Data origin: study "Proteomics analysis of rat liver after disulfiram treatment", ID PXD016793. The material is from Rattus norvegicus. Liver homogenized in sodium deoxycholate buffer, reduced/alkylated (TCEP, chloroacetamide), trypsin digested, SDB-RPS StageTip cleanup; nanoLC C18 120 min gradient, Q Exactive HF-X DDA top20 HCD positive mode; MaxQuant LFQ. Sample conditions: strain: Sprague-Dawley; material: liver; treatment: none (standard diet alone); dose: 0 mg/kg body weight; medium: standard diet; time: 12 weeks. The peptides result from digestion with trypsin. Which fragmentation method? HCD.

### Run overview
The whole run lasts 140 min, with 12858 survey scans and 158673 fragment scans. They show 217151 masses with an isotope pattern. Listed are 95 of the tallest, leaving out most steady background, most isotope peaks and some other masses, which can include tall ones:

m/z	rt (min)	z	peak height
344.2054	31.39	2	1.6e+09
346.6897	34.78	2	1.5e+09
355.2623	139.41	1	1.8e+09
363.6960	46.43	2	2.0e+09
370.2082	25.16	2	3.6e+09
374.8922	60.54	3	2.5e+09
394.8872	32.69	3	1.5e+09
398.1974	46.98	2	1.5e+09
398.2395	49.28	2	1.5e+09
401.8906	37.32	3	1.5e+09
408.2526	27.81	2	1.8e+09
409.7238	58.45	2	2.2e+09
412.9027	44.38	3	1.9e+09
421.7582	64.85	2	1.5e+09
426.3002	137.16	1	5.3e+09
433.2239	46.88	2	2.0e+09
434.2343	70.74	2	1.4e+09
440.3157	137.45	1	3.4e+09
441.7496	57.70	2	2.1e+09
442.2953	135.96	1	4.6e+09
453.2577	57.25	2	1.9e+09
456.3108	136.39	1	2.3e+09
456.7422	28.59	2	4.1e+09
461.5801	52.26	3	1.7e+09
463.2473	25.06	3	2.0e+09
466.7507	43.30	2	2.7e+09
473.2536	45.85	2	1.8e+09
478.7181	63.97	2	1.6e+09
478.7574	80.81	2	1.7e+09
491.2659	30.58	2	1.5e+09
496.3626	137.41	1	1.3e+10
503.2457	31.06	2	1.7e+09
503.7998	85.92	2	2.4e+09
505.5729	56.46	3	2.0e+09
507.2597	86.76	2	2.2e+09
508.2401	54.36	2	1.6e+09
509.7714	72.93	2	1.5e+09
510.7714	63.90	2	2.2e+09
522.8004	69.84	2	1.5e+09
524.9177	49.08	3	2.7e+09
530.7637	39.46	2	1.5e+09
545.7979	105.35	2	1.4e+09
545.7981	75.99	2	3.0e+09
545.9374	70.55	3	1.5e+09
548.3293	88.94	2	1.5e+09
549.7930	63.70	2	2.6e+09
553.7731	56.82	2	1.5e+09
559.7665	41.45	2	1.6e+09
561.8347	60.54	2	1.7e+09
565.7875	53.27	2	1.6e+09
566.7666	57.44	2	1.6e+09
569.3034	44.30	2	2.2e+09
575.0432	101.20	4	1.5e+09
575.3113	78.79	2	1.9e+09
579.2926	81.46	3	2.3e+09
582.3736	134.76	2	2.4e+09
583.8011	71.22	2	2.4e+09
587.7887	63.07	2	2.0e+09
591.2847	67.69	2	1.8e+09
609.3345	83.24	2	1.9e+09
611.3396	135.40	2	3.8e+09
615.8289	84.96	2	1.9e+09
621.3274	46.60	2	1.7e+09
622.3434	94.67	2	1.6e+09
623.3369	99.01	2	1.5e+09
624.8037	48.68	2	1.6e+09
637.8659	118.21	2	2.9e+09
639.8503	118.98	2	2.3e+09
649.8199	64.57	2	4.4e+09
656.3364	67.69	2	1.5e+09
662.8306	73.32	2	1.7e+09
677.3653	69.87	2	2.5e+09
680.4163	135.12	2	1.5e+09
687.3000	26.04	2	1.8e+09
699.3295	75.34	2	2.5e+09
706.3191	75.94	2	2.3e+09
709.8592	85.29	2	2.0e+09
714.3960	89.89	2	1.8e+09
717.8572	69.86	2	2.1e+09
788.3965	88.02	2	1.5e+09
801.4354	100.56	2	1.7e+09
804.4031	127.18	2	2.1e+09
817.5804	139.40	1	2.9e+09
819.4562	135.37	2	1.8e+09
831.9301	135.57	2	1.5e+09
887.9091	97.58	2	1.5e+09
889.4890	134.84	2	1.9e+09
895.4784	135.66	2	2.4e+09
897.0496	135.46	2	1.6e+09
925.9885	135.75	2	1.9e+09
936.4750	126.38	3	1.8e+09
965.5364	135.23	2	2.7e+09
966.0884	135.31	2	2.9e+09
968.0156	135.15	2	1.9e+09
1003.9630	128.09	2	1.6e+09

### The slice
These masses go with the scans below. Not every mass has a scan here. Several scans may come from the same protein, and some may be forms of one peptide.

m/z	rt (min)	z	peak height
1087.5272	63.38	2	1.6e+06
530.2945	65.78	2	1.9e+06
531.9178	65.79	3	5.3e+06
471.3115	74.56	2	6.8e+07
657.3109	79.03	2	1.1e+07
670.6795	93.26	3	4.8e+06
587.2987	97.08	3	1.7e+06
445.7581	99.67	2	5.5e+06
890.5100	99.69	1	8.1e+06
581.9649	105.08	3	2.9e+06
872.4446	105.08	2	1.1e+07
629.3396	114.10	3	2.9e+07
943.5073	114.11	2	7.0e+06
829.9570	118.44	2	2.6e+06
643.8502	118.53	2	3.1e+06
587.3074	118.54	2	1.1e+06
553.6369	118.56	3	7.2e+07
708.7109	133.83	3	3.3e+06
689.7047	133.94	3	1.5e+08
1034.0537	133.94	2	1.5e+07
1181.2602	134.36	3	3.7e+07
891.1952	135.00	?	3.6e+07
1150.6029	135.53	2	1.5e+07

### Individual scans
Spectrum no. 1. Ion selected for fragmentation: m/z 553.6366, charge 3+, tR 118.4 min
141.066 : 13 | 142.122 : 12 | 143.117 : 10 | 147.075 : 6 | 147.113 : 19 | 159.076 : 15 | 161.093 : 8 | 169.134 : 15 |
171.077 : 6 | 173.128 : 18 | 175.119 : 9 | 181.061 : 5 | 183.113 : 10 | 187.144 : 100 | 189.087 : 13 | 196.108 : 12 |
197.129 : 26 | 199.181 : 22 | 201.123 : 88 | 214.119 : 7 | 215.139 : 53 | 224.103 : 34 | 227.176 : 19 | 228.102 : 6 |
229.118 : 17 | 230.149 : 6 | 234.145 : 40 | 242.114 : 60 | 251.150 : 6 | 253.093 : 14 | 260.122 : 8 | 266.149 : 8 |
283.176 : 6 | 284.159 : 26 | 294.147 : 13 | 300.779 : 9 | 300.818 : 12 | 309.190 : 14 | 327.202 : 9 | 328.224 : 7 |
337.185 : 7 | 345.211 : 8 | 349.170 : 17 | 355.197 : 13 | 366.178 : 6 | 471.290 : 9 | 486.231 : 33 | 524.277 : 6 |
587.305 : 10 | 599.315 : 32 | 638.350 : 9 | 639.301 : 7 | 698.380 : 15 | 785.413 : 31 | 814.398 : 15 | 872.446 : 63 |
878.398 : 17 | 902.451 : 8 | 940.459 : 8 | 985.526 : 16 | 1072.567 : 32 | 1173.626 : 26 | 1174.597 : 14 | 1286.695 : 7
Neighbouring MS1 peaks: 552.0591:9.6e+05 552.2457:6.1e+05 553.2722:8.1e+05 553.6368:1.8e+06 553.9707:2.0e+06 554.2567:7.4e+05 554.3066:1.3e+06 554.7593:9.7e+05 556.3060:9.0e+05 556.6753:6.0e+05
Peptide: GTTIITSLSSVLHDSK
Confidence: 99%
Peak labels:
* 872.446 = y8
* 242.114 = b3-H2O
* 234.145 = y2
* 486.231 = y4
* 599.315 = y5
* 1072.567 = y10
* 785.413 = y7
* 1173.626 = y11
* 147.113 = y1
* 349.170 = y3
* 985.526 = y9
* 159.076 = b2
* 698.380 = y6
* 141.066 = b2-H2O
* 355.197 = b4-H2O
* 587.305 = y11++
* 260.122 = b3
* 328.224 = internal TII
* 1286.695 = y12
* 366.178 = internal LHD

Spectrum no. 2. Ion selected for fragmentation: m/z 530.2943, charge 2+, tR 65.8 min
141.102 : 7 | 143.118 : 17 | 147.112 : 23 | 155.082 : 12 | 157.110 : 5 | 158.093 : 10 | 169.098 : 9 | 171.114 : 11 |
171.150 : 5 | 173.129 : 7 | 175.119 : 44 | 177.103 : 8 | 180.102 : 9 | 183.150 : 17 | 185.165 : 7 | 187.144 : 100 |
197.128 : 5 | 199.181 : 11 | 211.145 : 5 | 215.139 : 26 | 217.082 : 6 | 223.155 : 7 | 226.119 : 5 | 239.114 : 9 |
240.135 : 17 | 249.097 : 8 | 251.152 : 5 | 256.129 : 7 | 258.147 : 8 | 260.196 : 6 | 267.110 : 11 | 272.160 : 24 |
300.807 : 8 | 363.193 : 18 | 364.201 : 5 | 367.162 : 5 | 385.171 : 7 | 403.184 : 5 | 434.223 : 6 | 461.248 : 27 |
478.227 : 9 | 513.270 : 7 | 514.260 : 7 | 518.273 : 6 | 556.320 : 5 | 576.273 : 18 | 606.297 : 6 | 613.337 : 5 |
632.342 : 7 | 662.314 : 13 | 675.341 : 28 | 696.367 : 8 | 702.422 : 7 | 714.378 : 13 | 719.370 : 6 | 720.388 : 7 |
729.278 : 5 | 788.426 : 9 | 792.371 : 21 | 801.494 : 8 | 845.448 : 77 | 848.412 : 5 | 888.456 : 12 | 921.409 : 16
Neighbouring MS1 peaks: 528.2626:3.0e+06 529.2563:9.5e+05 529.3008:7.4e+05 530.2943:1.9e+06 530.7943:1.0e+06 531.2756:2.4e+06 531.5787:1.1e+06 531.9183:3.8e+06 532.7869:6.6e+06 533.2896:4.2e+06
Peptide: TLGLVDTGQR
Confidence: 99%
Peak labels:
* 187.144 = a2
* 845.448 = y8
* 175.119 = y1
* 675.341 = y6
* 461.248 = y4
* 215.139 = b2
* 272.160 = b3
* 576.273 = y5
* 143.118 = internal LG-CO
* 171.114 = internal LG
* 158.093 = y1-NH3
* 788.426 = y7
* 217.082 = internal DT
* 197.128 = b2-H2O
* 157.110 = y1-H2O

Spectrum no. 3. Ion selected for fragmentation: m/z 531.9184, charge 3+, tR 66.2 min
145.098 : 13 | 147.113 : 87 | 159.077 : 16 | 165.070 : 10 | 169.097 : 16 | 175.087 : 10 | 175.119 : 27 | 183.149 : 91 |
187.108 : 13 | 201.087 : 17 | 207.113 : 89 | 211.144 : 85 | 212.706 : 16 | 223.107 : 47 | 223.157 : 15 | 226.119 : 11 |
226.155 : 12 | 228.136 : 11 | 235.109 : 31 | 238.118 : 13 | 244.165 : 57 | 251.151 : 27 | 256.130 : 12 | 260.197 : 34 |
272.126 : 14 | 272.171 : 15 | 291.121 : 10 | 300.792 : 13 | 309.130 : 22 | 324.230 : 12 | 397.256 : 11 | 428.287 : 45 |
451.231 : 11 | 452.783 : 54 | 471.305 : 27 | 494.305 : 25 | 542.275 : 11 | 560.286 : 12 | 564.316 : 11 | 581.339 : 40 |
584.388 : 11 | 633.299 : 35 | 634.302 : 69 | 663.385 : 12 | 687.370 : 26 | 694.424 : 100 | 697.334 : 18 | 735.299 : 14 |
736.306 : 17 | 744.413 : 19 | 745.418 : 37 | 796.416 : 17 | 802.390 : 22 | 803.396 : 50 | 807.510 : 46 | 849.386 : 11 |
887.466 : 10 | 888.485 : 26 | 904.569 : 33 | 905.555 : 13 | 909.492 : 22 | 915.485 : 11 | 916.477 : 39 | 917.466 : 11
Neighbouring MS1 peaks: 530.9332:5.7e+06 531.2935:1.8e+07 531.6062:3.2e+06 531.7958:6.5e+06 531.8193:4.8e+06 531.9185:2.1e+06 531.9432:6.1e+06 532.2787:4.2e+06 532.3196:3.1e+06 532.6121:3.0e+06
Peptide: no confident match
Some peaks fit a peptide that may have been co-isolated: GTPLISPHIK/2 at m/z 531.82, with y1 147.113, b2 159.077, b3 256.130, y2 260.197, y3 397.256, y4 494.305, y5 581.339, y6 694.424, y7 807.510

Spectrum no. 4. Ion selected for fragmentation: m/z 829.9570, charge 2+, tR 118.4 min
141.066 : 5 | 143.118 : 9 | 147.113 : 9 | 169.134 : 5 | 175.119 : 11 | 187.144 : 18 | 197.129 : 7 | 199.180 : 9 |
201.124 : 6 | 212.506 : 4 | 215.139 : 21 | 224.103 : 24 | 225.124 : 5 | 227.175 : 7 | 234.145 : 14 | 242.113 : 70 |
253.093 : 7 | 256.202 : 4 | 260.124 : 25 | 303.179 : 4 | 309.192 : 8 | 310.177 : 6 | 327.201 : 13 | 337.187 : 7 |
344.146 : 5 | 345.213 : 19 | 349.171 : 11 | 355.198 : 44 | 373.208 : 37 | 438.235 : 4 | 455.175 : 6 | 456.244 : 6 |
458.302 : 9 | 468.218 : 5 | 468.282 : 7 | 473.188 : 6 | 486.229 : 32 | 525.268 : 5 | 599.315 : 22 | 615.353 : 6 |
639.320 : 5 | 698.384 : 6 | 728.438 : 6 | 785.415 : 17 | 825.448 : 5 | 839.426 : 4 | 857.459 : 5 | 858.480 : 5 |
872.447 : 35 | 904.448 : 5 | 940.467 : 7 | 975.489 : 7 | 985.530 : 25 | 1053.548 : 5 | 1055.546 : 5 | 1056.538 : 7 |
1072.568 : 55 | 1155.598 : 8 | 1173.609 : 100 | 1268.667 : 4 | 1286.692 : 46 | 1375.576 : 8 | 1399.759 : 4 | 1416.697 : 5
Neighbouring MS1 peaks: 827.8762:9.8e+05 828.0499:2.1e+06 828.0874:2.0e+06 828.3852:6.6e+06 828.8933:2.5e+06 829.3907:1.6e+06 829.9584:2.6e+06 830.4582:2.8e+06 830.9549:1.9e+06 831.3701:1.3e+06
Same neutral mass as scan 1, in a different charge state and at about the same time. Recurring here: scan 1's y5, y6, y7, y8, y9, y10, y11 and y12.
Peptide: GTTIITSLSSVLHDSK
Confidence: 90%
Peak labels:
* 1173.609 = y11
* 242.113 = b3-H2O
* 1072.568 = y10
* 1286.692 = y12
* 355.198 = b4-H2O
* 373.208 = b4
* 872.447 = y8
* 486.229 = y4
* 260.124 = b3
* 985.530 = y9
* 599.315 = y5
* 215.139 = internal TI
* 345.213 = a4
* 187.144 = internal TI-CO
* 785.415 = y7
* 234.145 = y2
* 349.171 = y3
* 199.180 = internal II-CO
* 147.113 = y1
* 1155.598 = y11-H2O
* 227.175 = internal II
* 197.129 = internal TI-H2O
* 253.093 = internal HD
* 468.282 = b5-H2O
* 698.384 = y6
* 201.124 = internal SL
* 468.218 = y4-H2O
* 141.066 = b2-H2O
* 1055.546 = y10-NH3

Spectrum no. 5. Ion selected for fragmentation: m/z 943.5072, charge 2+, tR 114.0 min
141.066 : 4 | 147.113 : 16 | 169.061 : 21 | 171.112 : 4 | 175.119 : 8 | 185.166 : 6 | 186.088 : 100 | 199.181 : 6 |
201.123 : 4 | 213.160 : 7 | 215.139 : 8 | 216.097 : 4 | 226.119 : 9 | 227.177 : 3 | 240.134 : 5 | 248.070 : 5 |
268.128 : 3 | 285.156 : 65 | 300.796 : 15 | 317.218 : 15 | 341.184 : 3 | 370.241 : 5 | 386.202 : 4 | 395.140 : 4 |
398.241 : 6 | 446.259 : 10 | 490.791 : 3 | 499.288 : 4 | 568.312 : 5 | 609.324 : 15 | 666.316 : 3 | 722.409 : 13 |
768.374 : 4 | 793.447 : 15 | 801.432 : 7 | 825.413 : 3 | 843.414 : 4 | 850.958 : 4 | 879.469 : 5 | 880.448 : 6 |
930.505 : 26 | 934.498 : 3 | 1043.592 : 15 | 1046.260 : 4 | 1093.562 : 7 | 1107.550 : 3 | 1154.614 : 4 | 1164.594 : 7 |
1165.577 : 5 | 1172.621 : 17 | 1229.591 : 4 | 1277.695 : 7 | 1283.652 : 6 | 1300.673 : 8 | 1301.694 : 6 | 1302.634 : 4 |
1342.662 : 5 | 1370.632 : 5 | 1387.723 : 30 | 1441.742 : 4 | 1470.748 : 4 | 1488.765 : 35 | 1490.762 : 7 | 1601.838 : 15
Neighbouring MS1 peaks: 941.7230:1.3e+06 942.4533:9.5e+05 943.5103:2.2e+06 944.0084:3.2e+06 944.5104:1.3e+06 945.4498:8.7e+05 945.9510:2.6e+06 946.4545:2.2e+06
Peptide: GQVLTSQELHALYEGLK
Confidence: 99%
Peak labels:
* 186.088 = b2
* 285.156 = b3
* 1488.765 = y13
* 1387.723 = y12
* 930.505 = y8
* 169.061 = b2-NH3
* 1172.621 = y10
* 147.113 = y1
* 317.218 = y3
* 793.447 = y7
* 609.324 = y5
* 1601.838 = y14
* 1043.592 = y9
* 722.409 = y6
* 446.259 = y4
* 1300.673 = y11
* 215.139 = internal LT
* 1164.594 = b11
* 801.432 = y14++
* 1093.562 = b10
* 213.160 = internal VL
* 1277.695 = b12
* 1283.652 = y11-NH3
* 398.241 = b4
* 185.166 = internal VL-CO
* 568.312 = b6-H2O
* 216.097 = internal SQ
* 1470.748 = y13-H2O
* 843.414 = b8
* 171.112 = internal GL
* 499.288 = b5
* 1154.614 = y10-H2O
* 850.958 = y15++
* 934.498 = precursor-H2O++
* 825.413 = b8-H2O
* 268.128 = b3-NH3

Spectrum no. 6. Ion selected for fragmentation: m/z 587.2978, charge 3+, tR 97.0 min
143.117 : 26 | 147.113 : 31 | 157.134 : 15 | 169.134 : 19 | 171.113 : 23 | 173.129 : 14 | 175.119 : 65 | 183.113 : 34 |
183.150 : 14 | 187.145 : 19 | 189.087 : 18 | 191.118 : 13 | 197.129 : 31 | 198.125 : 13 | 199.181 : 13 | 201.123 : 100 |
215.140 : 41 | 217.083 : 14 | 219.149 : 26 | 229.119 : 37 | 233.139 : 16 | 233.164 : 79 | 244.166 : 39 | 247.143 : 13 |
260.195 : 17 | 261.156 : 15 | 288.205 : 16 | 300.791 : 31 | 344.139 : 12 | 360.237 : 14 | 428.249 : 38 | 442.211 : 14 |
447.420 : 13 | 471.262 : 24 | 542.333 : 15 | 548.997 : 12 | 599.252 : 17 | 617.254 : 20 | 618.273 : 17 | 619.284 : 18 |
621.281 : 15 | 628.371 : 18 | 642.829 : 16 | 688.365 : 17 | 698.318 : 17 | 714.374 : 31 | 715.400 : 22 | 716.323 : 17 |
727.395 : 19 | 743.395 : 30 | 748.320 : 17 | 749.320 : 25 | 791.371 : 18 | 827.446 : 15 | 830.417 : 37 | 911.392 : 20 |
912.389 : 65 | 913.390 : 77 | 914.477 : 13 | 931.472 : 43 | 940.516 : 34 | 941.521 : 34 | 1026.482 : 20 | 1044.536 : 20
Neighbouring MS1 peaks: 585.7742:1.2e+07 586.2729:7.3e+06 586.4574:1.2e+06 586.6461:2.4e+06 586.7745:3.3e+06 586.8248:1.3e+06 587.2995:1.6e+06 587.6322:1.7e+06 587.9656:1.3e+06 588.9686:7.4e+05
Peptide: M[Oxidation]GPDTVVITSSDLPSPK
Confidence: 99%
Peak labels:
* 931.472 = y9
* 244.166 = y2
* 428.249 = y4
* 830.417 = y8
* 147.113 = y1
* 743.395 = y7
* 617.254 = b6
* 599.252 = b6-H2O
* 716.323 = b7
* 698.318 = b7-H2O

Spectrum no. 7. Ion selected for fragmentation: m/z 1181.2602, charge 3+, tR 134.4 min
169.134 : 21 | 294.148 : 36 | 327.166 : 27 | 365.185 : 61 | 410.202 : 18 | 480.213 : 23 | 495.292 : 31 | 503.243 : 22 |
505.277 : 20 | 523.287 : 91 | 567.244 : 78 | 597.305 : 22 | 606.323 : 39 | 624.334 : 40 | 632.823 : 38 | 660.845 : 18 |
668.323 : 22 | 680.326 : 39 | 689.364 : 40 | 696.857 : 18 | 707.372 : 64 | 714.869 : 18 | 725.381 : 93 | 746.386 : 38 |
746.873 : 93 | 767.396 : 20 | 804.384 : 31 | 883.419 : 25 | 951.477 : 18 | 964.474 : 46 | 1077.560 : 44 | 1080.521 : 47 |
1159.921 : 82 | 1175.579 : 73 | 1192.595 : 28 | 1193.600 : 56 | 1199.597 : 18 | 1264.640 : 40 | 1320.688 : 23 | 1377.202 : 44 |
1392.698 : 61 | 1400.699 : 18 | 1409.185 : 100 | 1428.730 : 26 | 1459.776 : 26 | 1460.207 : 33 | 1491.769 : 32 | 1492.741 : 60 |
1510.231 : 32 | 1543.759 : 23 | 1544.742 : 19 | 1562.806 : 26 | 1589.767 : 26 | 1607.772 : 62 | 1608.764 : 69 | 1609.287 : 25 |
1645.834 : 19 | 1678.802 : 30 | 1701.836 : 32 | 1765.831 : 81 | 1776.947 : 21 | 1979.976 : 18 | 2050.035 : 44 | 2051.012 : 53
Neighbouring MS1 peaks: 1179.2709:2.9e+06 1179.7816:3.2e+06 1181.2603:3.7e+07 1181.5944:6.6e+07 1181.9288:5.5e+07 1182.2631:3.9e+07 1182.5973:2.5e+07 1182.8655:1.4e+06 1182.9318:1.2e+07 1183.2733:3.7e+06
Peptide: VDFETFLPMLQAVAKHRDQGTYEDYLEGLR
Confidence: 60%
Peak labels:
* 1175.579 = precursor-NH3+++
* 1392.698 = b12
* 1193.600 = b10
* 2051.012 = y17
* 1080.521 = b9
* 1491.769 = b13
* 1562.806 = b14
* 1979.976 = y16

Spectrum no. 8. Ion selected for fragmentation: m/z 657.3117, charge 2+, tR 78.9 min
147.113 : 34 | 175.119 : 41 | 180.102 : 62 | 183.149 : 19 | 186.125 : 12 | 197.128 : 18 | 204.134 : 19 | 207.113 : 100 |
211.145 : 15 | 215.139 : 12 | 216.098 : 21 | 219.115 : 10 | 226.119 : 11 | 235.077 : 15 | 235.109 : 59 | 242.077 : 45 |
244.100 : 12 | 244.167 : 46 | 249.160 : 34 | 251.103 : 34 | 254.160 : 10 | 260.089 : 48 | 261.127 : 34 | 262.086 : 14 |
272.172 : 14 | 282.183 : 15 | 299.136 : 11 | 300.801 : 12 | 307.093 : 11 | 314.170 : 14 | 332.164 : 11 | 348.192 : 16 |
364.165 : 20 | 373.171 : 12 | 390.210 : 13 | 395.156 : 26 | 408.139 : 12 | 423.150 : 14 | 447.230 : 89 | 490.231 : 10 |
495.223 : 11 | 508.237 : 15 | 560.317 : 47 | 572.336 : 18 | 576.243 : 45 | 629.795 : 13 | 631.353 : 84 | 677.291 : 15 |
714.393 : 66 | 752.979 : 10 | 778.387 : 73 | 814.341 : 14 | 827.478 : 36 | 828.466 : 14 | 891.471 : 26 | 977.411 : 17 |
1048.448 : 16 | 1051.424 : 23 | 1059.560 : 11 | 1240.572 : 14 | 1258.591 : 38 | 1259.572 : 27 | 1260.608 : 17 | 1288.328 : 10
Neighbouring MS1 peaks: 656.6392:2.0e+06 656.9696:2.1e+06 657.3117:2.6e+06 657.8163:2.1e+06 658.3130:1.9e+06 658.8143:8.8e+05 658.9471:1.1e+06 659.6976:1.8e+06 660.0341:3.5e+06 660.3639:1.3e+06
Peptide: GSDYLM[Oxidation]ALGSQR
Confidence: 99%
Peak labels:
* 447.230 = y4
* 631.353 = y6
* 778.387 = y7
* 714.393 = y7-CH4SO
* 260.089 = b3
* 560.317 = y5
* 242.077 = b3-H2O
* 175.119 = y1
* 827.478 = y8-CH4SO
* 395.156 = a4
* 891.471 = y8
* 423.150 = b4
* 390.210 = y3
* 332.164 = internal LM[Oxidation]A
Looks chimeric with: AYLM[Oxidation]SQPLAYHTPDC[Carbamidomethyl]GK/3 at m/z 656.64, with y1 147.113, y2 204.134, b2 235.109, b3 348.192, y3 364.165, y5 576.243, y6 677.291, y8 977.411, y9 1048.448, y11 1258.591

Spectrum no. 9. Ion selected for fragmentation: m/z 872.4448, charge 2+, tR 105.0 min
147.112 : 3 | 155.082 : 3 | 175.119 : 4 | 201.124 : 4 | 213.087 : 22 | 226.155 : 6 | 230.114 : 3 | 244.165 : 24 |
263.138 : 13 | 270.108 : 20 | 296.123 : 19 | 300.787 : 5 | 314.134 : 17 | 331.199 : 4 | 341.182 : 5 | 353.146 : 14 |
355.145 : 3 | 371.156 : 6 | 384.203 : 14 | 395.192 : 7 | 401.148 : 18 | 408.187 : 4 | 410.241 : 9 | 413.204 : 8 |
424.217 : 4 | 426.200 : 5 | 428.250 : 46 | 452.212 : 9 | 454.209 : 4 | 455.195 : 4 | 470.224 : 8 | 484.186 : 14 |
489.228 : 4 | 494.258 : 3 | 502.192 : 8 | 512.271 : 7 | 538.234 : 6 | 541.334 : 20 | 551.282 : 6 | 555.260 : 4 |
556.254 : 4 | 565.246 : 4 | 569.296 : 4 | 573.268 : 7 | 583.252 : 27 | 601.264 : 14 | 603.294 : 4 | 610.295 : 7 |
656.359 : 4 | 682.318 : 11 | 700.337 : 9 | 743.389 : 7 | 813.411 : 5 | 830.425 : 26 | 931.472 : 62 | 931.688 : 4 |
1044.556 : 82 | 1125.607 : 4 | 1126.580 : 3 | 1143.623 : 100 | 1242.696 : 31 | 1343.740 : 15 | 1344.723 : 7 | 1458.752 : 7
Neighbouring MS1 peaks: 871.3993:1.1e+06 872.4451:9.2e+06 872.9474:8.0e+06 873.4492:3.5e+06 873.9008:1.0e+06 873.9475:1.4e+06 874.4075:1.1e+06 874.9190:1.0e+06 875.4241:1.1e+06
Relative to scan 6, this peptide measures about 16.00 Da lighter. The peaks in common include scan 6's y1, y2, y4, y7, y8 and y9. Moved by the same mass: that scan's b6 to 601.264, b7 to 700.337.
Peptide: MGPDTVVITSSDLPSPK
Confidence: 99%
Peak labels:
* 1143.623 = y11
* 1044.556 = y10
* 931.472 = y9
* 428.250 = y4
* 1242.696 = y12
* 583.252 = b6-H2O
* 830.425 = y8
* 244.165 = y2
* 213.087 = internal PD
* 270.108 = internal GPD
* 541.334 = y5
* 296.123 = internal PDT-H2O
* 401.148 = b4
* 314.134 = internal PDT
* 1343.740 = y13
* 601.264 = b6
* 484.186 = b5-H2O
* 682.318 = b7-H2O
* 700.337 = b7
* 410.241 = y4-H2O
* 413.204 = internal PDTV
* 502.192 = b5
* 743.389 = y7
* 573.268 = a6
* 512.271 = internal PDTVV
* 371.156 = internal GPDT
* 226.155 = y2-H2O
* 813.411 = b8
* 201.124 = internal TV
* 331.199 = y3
* 656.359 = y6
* 1125.607 = y11-H2O
* 155.082 = internal GP
* 147.112 = y1

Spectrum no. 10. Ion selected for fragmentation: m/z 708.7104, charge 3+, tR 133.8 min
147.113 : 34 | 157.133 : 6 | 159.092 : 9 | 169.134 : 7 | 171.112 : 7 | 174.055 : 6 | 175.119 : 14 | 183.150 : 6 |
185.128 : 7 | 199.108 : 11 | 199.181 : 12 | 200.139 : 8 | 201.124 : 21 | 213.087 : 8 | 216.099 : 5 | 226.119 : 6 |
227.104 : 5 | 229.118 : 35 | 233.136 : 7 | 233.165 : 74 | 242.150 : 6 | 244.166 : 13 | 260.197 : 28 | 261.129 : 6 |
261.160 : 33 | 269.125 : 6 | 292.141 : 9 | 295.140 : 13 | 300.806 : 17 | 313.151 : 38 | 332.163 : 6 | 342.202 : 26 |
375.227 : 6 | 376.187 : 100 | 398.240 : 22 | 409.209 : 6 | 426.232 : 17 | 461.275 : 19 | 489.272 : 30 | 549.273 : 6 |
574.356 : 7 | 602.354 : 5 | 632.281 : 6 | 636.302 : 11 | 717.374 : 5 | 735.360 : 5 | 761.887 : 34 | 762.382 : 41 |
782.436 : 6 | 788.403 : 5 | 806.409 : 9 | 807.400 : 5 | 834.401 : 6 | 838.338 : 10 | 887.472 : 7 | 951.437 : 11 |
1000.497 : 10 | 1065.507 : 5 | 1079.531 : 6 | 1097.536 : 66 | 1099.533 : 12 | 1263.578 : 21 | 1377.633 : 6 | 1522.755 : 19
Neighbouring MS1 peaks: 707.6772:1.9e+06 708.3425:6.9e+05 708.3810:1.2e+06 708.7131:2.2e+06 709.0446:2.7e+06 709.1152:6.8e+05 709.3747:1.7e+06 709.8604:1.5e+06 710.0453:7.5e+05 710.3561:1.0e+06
Peptide: FIDLIPTNLPH[Carbamidomethyl]AVTC[Carbamidomethyl]DIK
Confidence: 90%
Peak labels:
* 376.187 = b3
* 233.165 = a2
* 1097.536 = y9
* 762.382 = y13++ M+1
* 313.151 = internal PTN
* 229.118 = internal ID
* 147.113 = y1
* 761.887 = y13++
* 261.160 = b2
* 489.272 = b4
* 260.197 = y2
* 342.202 = internal IDL
* 201.124 = internal VT
* 461.275 = a4
* 1522.755 = y13
* 426.232 = internal IPTN
* 295.140 = internal PTN-H2O
* 636.302 = y5
* 199.108 = internal PT
* 1000.497 = y8
* 292.141 = internal PH[Carbamidomethyl]
* 806.409 = y7
* 171.112 = internal AV
* 574.356 = a5
* 1079.531 = y9-H2O
* 549.273 = y9++
* 375.227 = y3
* 216.099 = internal TN
* 788.403 = y7-H2O
* 602.354 = b5

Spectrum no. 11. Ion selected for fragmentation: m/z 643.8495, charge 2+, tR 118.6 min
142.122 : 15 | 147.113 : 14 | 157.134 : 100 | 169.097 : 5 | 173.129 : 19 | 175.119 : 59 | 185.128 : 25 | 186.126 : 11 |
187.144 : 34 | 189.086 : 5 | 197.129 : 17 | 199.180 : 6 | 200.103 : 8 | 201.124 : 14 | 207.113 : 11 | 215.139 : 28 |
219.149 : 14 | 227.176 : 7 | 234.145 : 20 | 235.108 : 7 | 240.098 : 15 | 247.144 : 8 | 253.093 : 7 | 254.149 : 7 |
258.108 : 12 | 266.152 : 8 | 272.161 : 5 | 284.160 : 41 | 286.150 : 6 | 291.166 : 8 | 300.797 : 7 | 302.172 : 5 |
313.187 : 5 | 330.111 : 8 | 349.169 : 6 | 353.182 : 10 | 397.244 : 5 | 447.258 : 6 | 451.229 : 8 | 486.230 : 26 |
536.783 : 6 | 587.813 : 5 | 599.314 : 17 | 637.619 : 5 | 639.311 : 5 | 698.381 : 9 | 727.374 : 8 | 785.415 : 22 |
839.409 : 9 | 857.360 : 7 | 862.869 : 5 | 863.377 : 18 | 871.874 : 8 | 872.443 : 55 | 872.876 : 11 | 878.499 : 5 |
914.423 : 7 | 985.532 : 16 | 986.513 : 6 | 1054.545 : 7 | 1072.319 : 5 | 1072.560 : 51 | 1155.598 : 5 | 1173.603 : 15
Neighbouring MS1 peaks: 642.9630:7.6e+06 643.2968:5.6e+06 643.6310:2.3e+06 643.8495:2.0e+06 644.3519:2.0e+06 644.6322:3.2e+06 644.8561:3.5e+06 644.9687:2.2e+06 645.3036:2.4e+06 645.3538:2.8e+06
Relative to scan 1, this peptide measures about 372.20 Da lighter. The two peak together, so the shorter may have broken off the longer in the ion source. Recurring here: scan 1's y4, y5, y6, y7, y8, y9, y10 and y11.
Peptide: ITSLSSVLHDSK
Confidence: 99%
Peak labels:
* 872.443 = y8
* 1072.560 = y10
* 284.160 = b3-H2O
* 187.144 = a2
* 215.139 = b2
* 486.230 = y4
* 785.415 = y7
* 234.145 = y2
* 173.129 = internal SL-CO
* 197.129 = b2-H2O
* 599.314 = y5
* 985.532 = y9
* 1173.603 = y11
* 201.124 = internal SL
* 147.113 = y1
* 698.381 = y6
* 253.093 = internal HD
* 1054.545 = y10-H2O
* 349.169 = y3
* 536.783 = y10++
* 302.172 = b3
* 1155.598 = y11-H2O
* 189.086 = internal TS
* 397.244 = b4-H2O

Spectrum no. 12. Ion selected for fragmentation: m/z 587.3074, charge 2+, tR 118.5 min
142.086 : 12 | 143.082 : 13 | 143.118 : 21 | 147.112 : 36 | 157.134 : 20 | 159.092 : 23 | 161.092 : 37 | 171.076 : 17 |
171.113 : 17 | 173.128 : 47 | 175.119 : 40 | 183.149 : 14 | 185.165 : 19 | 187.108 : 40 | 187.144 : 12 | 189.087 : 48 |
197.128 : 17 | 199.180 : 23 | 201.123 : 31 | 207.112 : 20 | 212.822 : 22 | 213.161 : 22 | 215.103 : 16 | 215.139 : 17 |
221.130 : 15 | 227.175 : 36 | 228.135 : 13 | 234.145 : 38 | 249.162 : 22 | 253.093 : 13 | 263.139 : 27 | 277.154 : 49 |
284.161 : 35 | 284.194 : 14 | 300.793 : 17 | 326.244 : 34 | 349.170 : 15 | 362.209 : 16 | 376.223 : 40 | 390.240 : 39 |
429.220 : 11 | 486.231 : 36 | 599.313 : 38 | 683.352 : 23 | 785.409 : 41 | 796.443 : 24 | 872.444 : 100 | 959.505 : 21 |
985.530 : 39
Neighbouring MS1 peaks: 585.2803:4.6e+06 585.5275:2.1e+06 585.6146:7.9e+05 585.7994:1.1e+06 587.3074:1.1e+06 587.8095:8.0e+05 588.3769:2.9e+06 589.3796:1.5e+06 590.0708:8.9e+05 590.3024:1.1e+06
Relative to scan 11, this peptide measures about 113.08 Da lighter. Recurring here: scan 11's y1, y2, y3, y4, y5, y7, y8 and y9. Shifted by that mass: scan 11's b3 to 189.087 (b2 here).
Peptide: TSLSSVLHDSK
Confidence: 99%
Peak labels:
* 872.444 = y8
* 189.087 = b2
* 785.409 = y7
* 985.530 = y9
* 599.313 = y5
* 234.145 = y2
* 161.092 = a2
* 147.112 = y1
* 486.231 = y4
* 284.161 = b3-H2O
* 171.076 = b2-H2O
* 349.170 = y3

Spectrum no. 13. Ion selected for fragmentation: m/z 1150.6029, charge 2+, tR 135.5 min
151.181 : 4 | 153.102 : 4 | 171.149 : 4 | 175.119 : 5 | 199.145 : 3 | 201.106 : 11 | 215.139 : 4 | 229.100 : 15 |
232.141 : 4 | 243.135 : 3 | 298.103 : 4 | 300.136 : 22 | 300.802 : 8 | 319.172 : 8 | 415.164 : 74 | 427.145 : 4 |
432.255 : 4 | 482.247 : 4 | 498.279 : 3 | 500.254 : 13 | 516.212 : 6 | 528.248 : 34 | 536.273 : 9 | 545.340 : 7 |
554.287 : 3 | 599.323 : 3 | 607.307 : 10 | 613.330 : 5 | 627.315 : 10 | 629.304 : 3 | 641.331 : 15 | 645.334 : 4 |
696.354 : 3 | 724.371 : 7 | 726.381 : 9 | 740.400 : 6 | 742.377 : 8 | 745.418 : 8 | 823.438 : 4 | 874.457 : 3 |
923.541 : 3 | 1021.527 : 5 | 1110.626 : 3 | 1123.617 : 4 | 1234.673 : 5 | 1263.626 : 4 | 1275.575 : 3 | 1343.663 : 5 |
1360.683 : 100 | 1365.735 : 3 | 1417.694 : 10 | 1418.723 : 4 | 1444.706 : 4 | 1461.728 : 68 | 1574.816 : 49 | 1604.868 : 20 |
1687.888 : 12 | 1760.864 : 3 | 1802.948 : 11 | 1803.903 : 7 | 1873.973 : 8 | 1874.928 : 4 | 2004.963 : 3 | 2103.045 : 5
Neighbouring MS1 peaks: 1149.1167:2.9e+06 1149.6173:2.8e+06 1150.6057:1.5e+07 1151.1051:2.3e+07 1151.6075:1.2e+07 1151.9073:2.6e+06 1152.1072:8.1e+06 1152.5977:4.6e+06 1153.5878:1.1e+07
Peptide: VVPMADIITPNQFEAELLSGR
Confidence: 99%
Peak labels:
* 1360.683 = y12
* 415.164 = internal PMAD
* 1461.728 = y13
* 1574.816 = y14
* 528.248 = internal PMADI
* 300.136 = internal PMA
* 641.331 = internal PMADII
* 229.100 = internal PM
* 1687.888 = y15
* 1802.948 = y16
* 201.106 = internal PM-CO
* 726.381 = b7
* 319.172 = y3
* 1873.973 = y17
* 745.418 = y7
* 545.340 = y5
* 1343.663 = y12-NH3
* 175.119 = y1
* 1021.527 = y9
* 1263.626 = y11
* 171.149 = a2
* 215.139 = internal IT
* 432.255 = y4
* 232.141 = y2
* 1444.706 = y13-NH3
* 243.135 = internal EL
* 199.145 = b2
* 498.279 = b5
* 874.457 = y8

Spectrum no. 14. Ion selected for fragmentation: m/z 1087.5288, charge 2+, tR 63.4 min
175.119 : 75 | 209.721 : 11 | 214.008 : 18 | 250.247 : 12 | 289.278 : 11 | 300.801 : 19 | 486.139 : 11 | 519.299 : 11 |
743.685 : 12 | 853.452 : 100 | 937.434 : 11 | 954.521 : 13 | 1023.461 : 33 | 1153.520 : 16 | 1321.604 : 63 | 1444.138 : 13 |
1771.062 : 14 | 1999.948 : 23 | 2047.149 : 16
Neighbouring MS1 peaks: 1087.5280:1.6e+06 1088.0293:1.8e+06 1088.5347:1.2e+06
Peptide: not identified

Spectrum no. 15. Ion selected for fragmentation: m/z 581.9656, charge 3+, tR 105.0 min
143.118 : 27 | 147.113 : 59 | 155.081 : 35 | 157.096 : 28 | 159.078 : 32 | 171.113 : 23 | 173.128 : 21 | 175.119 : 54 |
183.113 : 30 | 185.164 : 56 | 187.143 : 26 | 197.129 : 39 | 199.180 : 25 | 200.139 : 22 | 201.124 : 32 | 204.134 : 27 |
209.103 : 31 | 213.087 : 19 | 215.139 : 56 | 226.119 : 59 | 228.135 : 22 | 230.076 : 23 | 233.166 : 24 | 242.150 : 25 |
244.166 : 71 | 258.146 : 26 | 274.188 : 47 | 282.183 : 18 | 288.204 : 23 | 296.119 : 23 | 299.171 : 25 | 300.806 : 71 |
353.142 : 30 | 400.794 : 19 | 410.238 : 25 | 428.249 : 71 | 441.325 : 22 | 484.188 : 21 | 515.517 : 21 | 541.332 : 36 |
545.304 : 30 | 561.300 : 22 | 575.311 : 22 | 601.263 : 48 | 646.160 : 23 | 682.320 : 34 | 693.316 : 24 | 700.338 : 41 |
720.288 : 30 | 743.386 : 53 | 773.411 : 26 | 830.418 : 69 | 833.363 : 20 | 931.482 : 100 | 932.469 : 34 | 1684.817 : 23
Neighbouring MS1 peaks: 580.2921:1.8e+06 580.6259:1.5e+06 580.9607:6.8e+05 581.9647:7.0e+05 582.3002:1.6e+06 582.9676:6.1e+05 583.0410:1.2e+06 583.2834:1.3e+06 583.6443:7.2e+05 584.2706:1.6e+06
The same neutral mass as scan 9, in a different charge state and at about the same time. Recurring here: scan 9's b7, y1, y2, y4, y5, y7, y8 and y9.
Peptide: MGPDTVVITSSDLPSPK
Confidence: 99%
Peak labels:
* 931.482 = y9
* 244.166 = y2
* 428.249 = y4
* 830.418 = y8
* 147.113 = y1
* 743.386 = y7
* 601.263 = b6
* 700.338 = b7
* 541.332 = y5
* 682.320 = b7-H2O
* 157.096 = y3-H2O++
* 410.238 = y4-H2O
* 484.188 = b5-H2O

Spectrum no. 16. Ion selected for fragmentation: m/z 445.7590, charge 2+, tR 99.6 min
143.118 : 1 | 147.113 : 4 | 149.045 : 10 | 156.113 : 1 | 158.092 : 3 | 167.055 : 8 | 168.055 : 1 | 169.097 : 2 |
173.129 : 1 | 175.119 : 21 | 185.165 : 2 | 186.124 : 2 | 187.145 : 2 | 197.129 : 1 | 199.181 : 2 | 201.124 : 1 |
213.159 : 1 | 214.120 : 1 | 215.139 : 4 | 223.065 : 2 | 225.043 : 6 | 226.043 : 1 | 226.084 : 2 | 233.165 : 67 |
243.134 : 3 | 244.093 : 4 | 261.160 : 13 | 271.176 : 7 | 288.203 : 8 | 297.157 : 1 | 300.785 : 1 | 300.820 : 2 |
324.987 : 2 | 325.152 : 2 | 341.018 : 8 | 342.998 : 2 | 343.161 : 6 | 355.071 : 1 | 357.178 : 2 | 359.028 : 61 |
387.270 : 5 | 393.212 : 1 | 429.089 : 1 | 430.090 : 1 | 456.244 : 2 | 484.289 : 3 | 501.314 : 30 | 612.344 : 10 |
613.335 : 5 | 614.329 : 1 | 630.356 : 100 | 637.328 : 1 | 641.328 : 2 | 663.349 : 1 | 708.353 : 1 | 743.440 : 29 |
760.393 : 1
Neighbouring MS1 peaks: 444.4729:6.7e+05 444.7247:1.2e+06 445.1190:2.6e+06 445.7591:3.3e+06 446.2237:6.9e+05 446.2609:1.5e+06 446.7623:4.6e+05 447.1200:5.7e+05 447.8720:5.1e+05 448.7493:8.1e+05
Peptide: FLQDVIR
Confidence: 95%
Peak labels:
* 630.356 = y5
* 233.165 = a2
* 743.440 = y6
* 175.119 = y1
* 261.160 = b2
* 612.344 = y5-H2O
* 288.203 = y2
* 271.176 = y2-NH3
* 343.161 = internal QDV
* 387.270 = y3
* 613.335 = y5-NH3
* 244.093 = internal QD
* 484.289 = y4-H2O
* 158.092 = y1-NH3
* 185.165 = internal VI-CO
* 456.244 = internal LQDV
* 357.178 = internal LQD
* 213.159 = internal VI

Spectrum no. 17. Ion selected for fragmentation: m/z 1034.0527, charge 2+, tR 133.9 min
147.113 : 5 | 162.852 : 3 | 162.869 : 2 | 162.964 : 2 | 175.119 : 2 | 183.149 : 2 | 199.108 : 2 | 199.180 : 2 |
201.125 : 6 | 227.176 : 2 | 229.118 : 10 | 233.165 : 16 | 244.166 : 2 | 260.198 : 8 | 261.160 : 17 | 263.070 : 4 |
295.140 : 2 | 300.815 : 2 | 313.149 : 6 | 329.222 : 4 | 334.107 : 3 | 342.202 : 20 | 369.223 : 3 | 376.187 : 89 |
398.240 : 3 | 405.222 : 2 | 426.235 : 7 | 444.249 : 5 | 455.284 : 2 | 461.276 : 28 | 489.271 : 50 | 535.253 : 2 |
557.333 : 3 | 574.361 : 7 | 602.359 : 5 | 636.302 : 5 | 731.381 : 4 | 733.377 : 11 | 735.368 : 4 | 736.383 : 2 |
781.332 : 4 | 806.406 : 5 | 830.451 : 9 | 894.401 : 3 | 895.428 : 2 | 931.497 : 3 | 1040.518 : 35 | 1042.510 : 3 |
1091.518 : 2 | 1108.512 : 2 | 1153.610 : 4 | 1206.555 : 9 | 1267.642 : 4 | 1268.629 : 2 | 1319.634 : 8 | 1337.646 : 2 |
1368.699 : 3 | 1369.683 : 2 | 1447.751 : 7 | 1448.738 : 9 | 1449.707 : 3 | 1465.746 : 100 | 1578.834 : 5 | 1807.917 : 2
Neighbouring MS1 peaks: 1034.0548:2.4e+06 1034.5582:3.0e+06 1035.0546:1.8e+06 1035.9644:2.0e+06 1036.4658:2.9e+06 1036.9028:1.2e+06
Compared with scan 10, the neutral mass is about 57.02 Da lighter. Recurring here: scan 10's b2, b3, b4, b5, y1, y2, y5 and y7. Moved by the same mass, divided by the ion's charge: scan 10's y9 to 1040.518, y13 to 1465.746, y13++ to 733.377.
Peptide: FIDLIPTNLPHAVTC[Carbamidomethyl]DIK
Confidence: 99%
Peak labels:
* 1465.746 = y13
* 376.187 = b3
* 489.271 = b4
* 1040.518 = y9
* 461.276 = a4
* 342.202 = internal IDL
* 261.160 = b2
* 233.165 = a2
* 733.377 = y13++
* 229.118 = internal ID
* 1448.738 = y13-NH3
* 260.198 = y2
* 1447.751 = y13-H2O
* 426.235 = internal IPTN
* 574.361 = a5
* 201.125 = internal VT
* 313.149 = internal PTN
* 806.406 = y7
* 602.359 = b5
* 1578.834 = y14
* 147.113 = y1
* 636.302 = y5
* 1153.610 = y10
* 735.368 = y6
* 1267.642 = y11
* 1368.699 = y12
* 535.253 = y4
* 455.284 = internal IDLI
* 405.222 = internal PHAV
* 1807.917 = b16
* 199.180 = internal LI-CO
* 295.140 = internal PTN-H2O
* 199.108 = internal PT
* 227.176 = internal LI

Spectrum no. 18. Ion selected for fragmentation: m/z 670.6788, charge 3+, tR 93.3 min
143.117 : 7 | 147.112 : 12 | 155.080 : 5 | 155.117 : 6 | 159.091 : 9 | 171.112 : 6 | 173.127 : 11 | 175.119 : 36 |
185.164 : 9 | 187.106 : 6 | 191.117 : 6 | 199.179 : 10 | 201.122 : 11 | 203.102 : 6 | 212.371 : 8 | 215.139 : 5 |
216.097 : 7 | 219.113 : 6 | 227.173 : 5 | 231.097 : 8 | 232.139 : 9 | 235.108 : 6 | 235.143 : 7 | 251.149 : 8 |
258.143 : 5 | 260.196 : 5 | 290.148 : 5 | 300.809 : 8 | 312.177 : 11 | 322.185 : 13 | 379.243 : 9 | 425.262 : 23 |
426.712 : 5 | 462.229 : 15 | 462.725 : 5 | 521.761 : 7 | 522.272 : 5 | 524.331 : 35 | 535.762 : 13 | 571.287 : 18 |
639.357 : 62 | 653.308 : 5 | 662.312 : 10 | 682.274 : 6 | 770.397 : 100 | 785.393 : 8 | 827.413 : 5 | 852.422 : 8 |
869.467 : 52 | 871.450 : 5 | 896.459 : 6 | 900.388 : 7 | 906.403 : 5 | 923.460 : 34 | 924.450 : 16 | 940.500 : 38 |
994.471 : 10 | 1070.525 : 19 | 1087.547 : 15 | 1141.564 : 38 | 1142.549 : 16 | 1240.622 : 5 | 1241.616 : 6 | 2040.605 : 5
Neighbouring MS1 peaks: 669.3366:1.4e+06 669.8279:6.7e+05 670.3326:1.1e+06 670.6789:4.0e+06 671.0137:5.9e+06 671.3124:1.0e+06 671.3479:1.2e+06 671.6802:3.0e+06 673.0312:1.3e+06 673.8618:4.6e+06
Peptide: KIHSQEEAFAVMDVLHR
Confidence: 99%
Peak labels:
* 770.397 = y6
* 639.357 = y5
* 869.467 = y7
* 1141.564 = b10
* 940.500 = y8
* 175.119 = y1
* 524.331 = y4
* 923.460 = b8
* 425.262 = y3
* 1070.525 = b9
* 571.287 = b10++
* 462.229 = b8++
* 535.762 = b9++
* 312.177 = y2
* 379.243 = b3
* 852.422 = b7
* 251.149 = internal IH
* 216.097 = internal SQ
* 143.117 = internal AV-CO
* 171.112 = internal AV
* 219.113 = internal AF
* 191.117 = internal AF-CO
* 1241.616 = b11 M+1
* 426.712 = b7++
* 1240.622 = b11
* 290.148 = internal AFA

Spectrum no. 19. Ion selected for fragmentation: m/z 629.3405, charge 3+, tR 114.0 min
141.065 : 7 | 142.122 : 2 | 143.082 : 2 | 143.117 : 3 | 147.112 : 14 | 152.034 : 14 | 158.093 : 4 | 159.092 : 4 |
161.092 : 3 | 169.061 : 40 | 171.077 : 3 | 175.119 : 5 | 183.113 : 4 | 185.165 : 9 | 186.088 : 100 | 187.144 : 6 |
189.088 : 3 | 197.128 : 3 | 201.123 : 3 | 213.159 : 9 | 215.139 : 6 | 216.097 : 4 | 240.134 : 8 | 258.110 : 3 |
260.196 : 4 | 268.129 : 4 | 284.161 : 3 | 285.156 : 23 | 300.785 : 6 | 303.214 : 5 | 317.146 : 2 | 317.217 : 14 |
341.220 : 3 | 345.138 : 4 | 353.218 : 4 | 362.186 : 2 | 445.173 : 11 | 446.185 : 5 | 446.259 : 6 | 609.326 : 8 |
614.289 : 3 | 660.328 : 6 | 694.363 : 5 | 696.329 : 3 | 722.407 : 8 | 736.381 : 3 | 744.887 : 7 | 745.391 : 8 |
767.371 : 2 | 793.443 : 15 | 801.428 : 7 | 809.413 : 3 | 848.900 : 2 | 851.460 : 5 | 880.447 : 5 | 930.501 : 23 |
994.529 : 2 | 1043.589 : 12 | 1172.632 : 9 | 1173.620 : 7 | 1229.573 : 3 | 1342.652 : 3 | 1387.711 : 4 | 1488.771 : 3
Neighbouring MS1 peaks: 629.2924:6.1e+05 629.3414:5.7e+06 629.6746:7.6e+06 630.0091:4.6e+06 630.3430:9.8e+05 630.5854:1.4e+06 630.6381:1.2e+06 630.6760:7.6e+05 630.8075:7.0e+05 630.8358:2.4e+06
The same neutral mass as scan 5, in a different charge state and at about the same time. Shared peaks include that scan's y6, y7, y8, y9, y10, y12, y13 and y14++.
Peptide: GQVLTSQELHALYEGLK
Confidence: 99%
Peak labels:
* 186.088 = b2
* 169.061 = b2-NH3
* 285.156 = b3
* 930.501 = y8
* 793.443 = y7
* 317.217 = y3
* 147.112 = y1
* 1043.589 = y9
* 185.165 = internal VL-CO
* 1172.632 = y10
* 213.159 = internal VL
* 722.407 = y6
* 609.326 = y5
* 745.391 = y13++ M+1
* 801.428 = y14++
* 744.887 = y13++
* 446.259 = y4
* 187.144 = internal LT-CO
* 215.139 = internal LT
* 694.363 = y12++
* 446.185 = internal TSQE
* 216.097 = internal SQ
* 345.138 = internal SQE
* 1387.711 = y12
* 268.129 = b3-NH3
* 158.093 = a2
* 260.196 = y2
* 341.220 = internal QVL
* 1488.771 = y13
* 161.092 = internal TS-CO
* 197.128 = internal LT-H2O
* 189.088 = internal TS
* 171.077 = internal TS-H2O
* 258.110 = internal QE
* 317.146 = internal TSQ

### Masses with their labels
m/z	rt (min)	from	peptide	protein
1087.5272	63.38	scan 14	not assigned	-
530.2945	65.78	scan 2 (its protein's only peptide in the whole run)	TLGLVDTGQR	Cybrd1 (rests on one peptide)
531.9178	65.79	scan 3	not assigned	-
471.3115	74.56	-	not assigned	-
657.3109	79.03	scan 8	GSDYLM[Oxidation]ALGSQR	Pdxk
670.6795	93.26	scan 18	KIHSQEEAFAVMDVLHR	Pdxk
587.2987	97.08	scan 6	M[Oxidation]GPDTVVITSSDLPSPK	Pdxk
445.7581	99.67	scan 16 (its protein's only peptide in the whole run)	FLQDVIR	Zdbf2 (rests on one peptide)
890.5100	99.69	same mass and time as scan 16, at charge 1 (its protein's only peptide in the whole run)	FLQDVIR	Zdbf2 (rests on one peptide)
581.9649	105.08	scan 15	MGPDTVVITSSDLPSPK	Pdxk
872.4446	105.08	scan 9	MGPDTVVITSSDLPSPK	Pdxk
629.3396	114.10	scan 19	GQVLTSQELHALYEGLK	Pdxk
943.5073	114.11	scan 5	GQVLTSQELHALYEGLK	Pdxk
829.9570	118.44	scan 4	GTTIITSLSSVLHDSK	Cyp2c6
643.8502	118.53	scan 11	ITSLSSVLHDSK	Cyp2c6
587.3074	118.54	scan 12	TSLSSVLHDSK	Cyp2c6
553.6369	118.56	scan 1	GTTIITSLSSVLHDSK	Cyp2c6
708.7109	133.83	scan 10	FIDLIPTNLPH[Carbamidomethyl]AVTC[Carbamidomethyl]DIK	Cyp2c6
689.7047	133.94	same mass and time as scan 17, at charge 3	FIDLIPTNLPHAVTC[Carbamidomethyl]DIK	Cyp2c6
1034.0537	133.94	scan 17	FIDLIPTNLPHAVTC[Carbamidomethyl]DIK	Cyp2c6
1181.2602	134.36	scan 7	VDFETFLPMLQAVAKHRDQGTYEDYLEGLR (uncertain)	a variant or close relative of Myl6, if the peptide is right
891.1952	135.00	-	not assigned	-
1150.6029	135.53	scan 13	VVPMADIITPNQFEAELLSGR	Pdxk

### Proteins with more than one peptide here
- Scans 1, 4, 10, 11, 12 and 17: 4 peptides of Cytochrome P450 2C6 (Cyp2c6, P05178). These scans cover residues 358-375 and 384-399 of its 490 residues.
- Scans 5, 6, 8, 9, 13, 15, 18 and 19: 5 peptides of Pyridoxal kinase (Pdxk, O35331). These scans cover residues 54-70 and 140-206 of its 312 residues.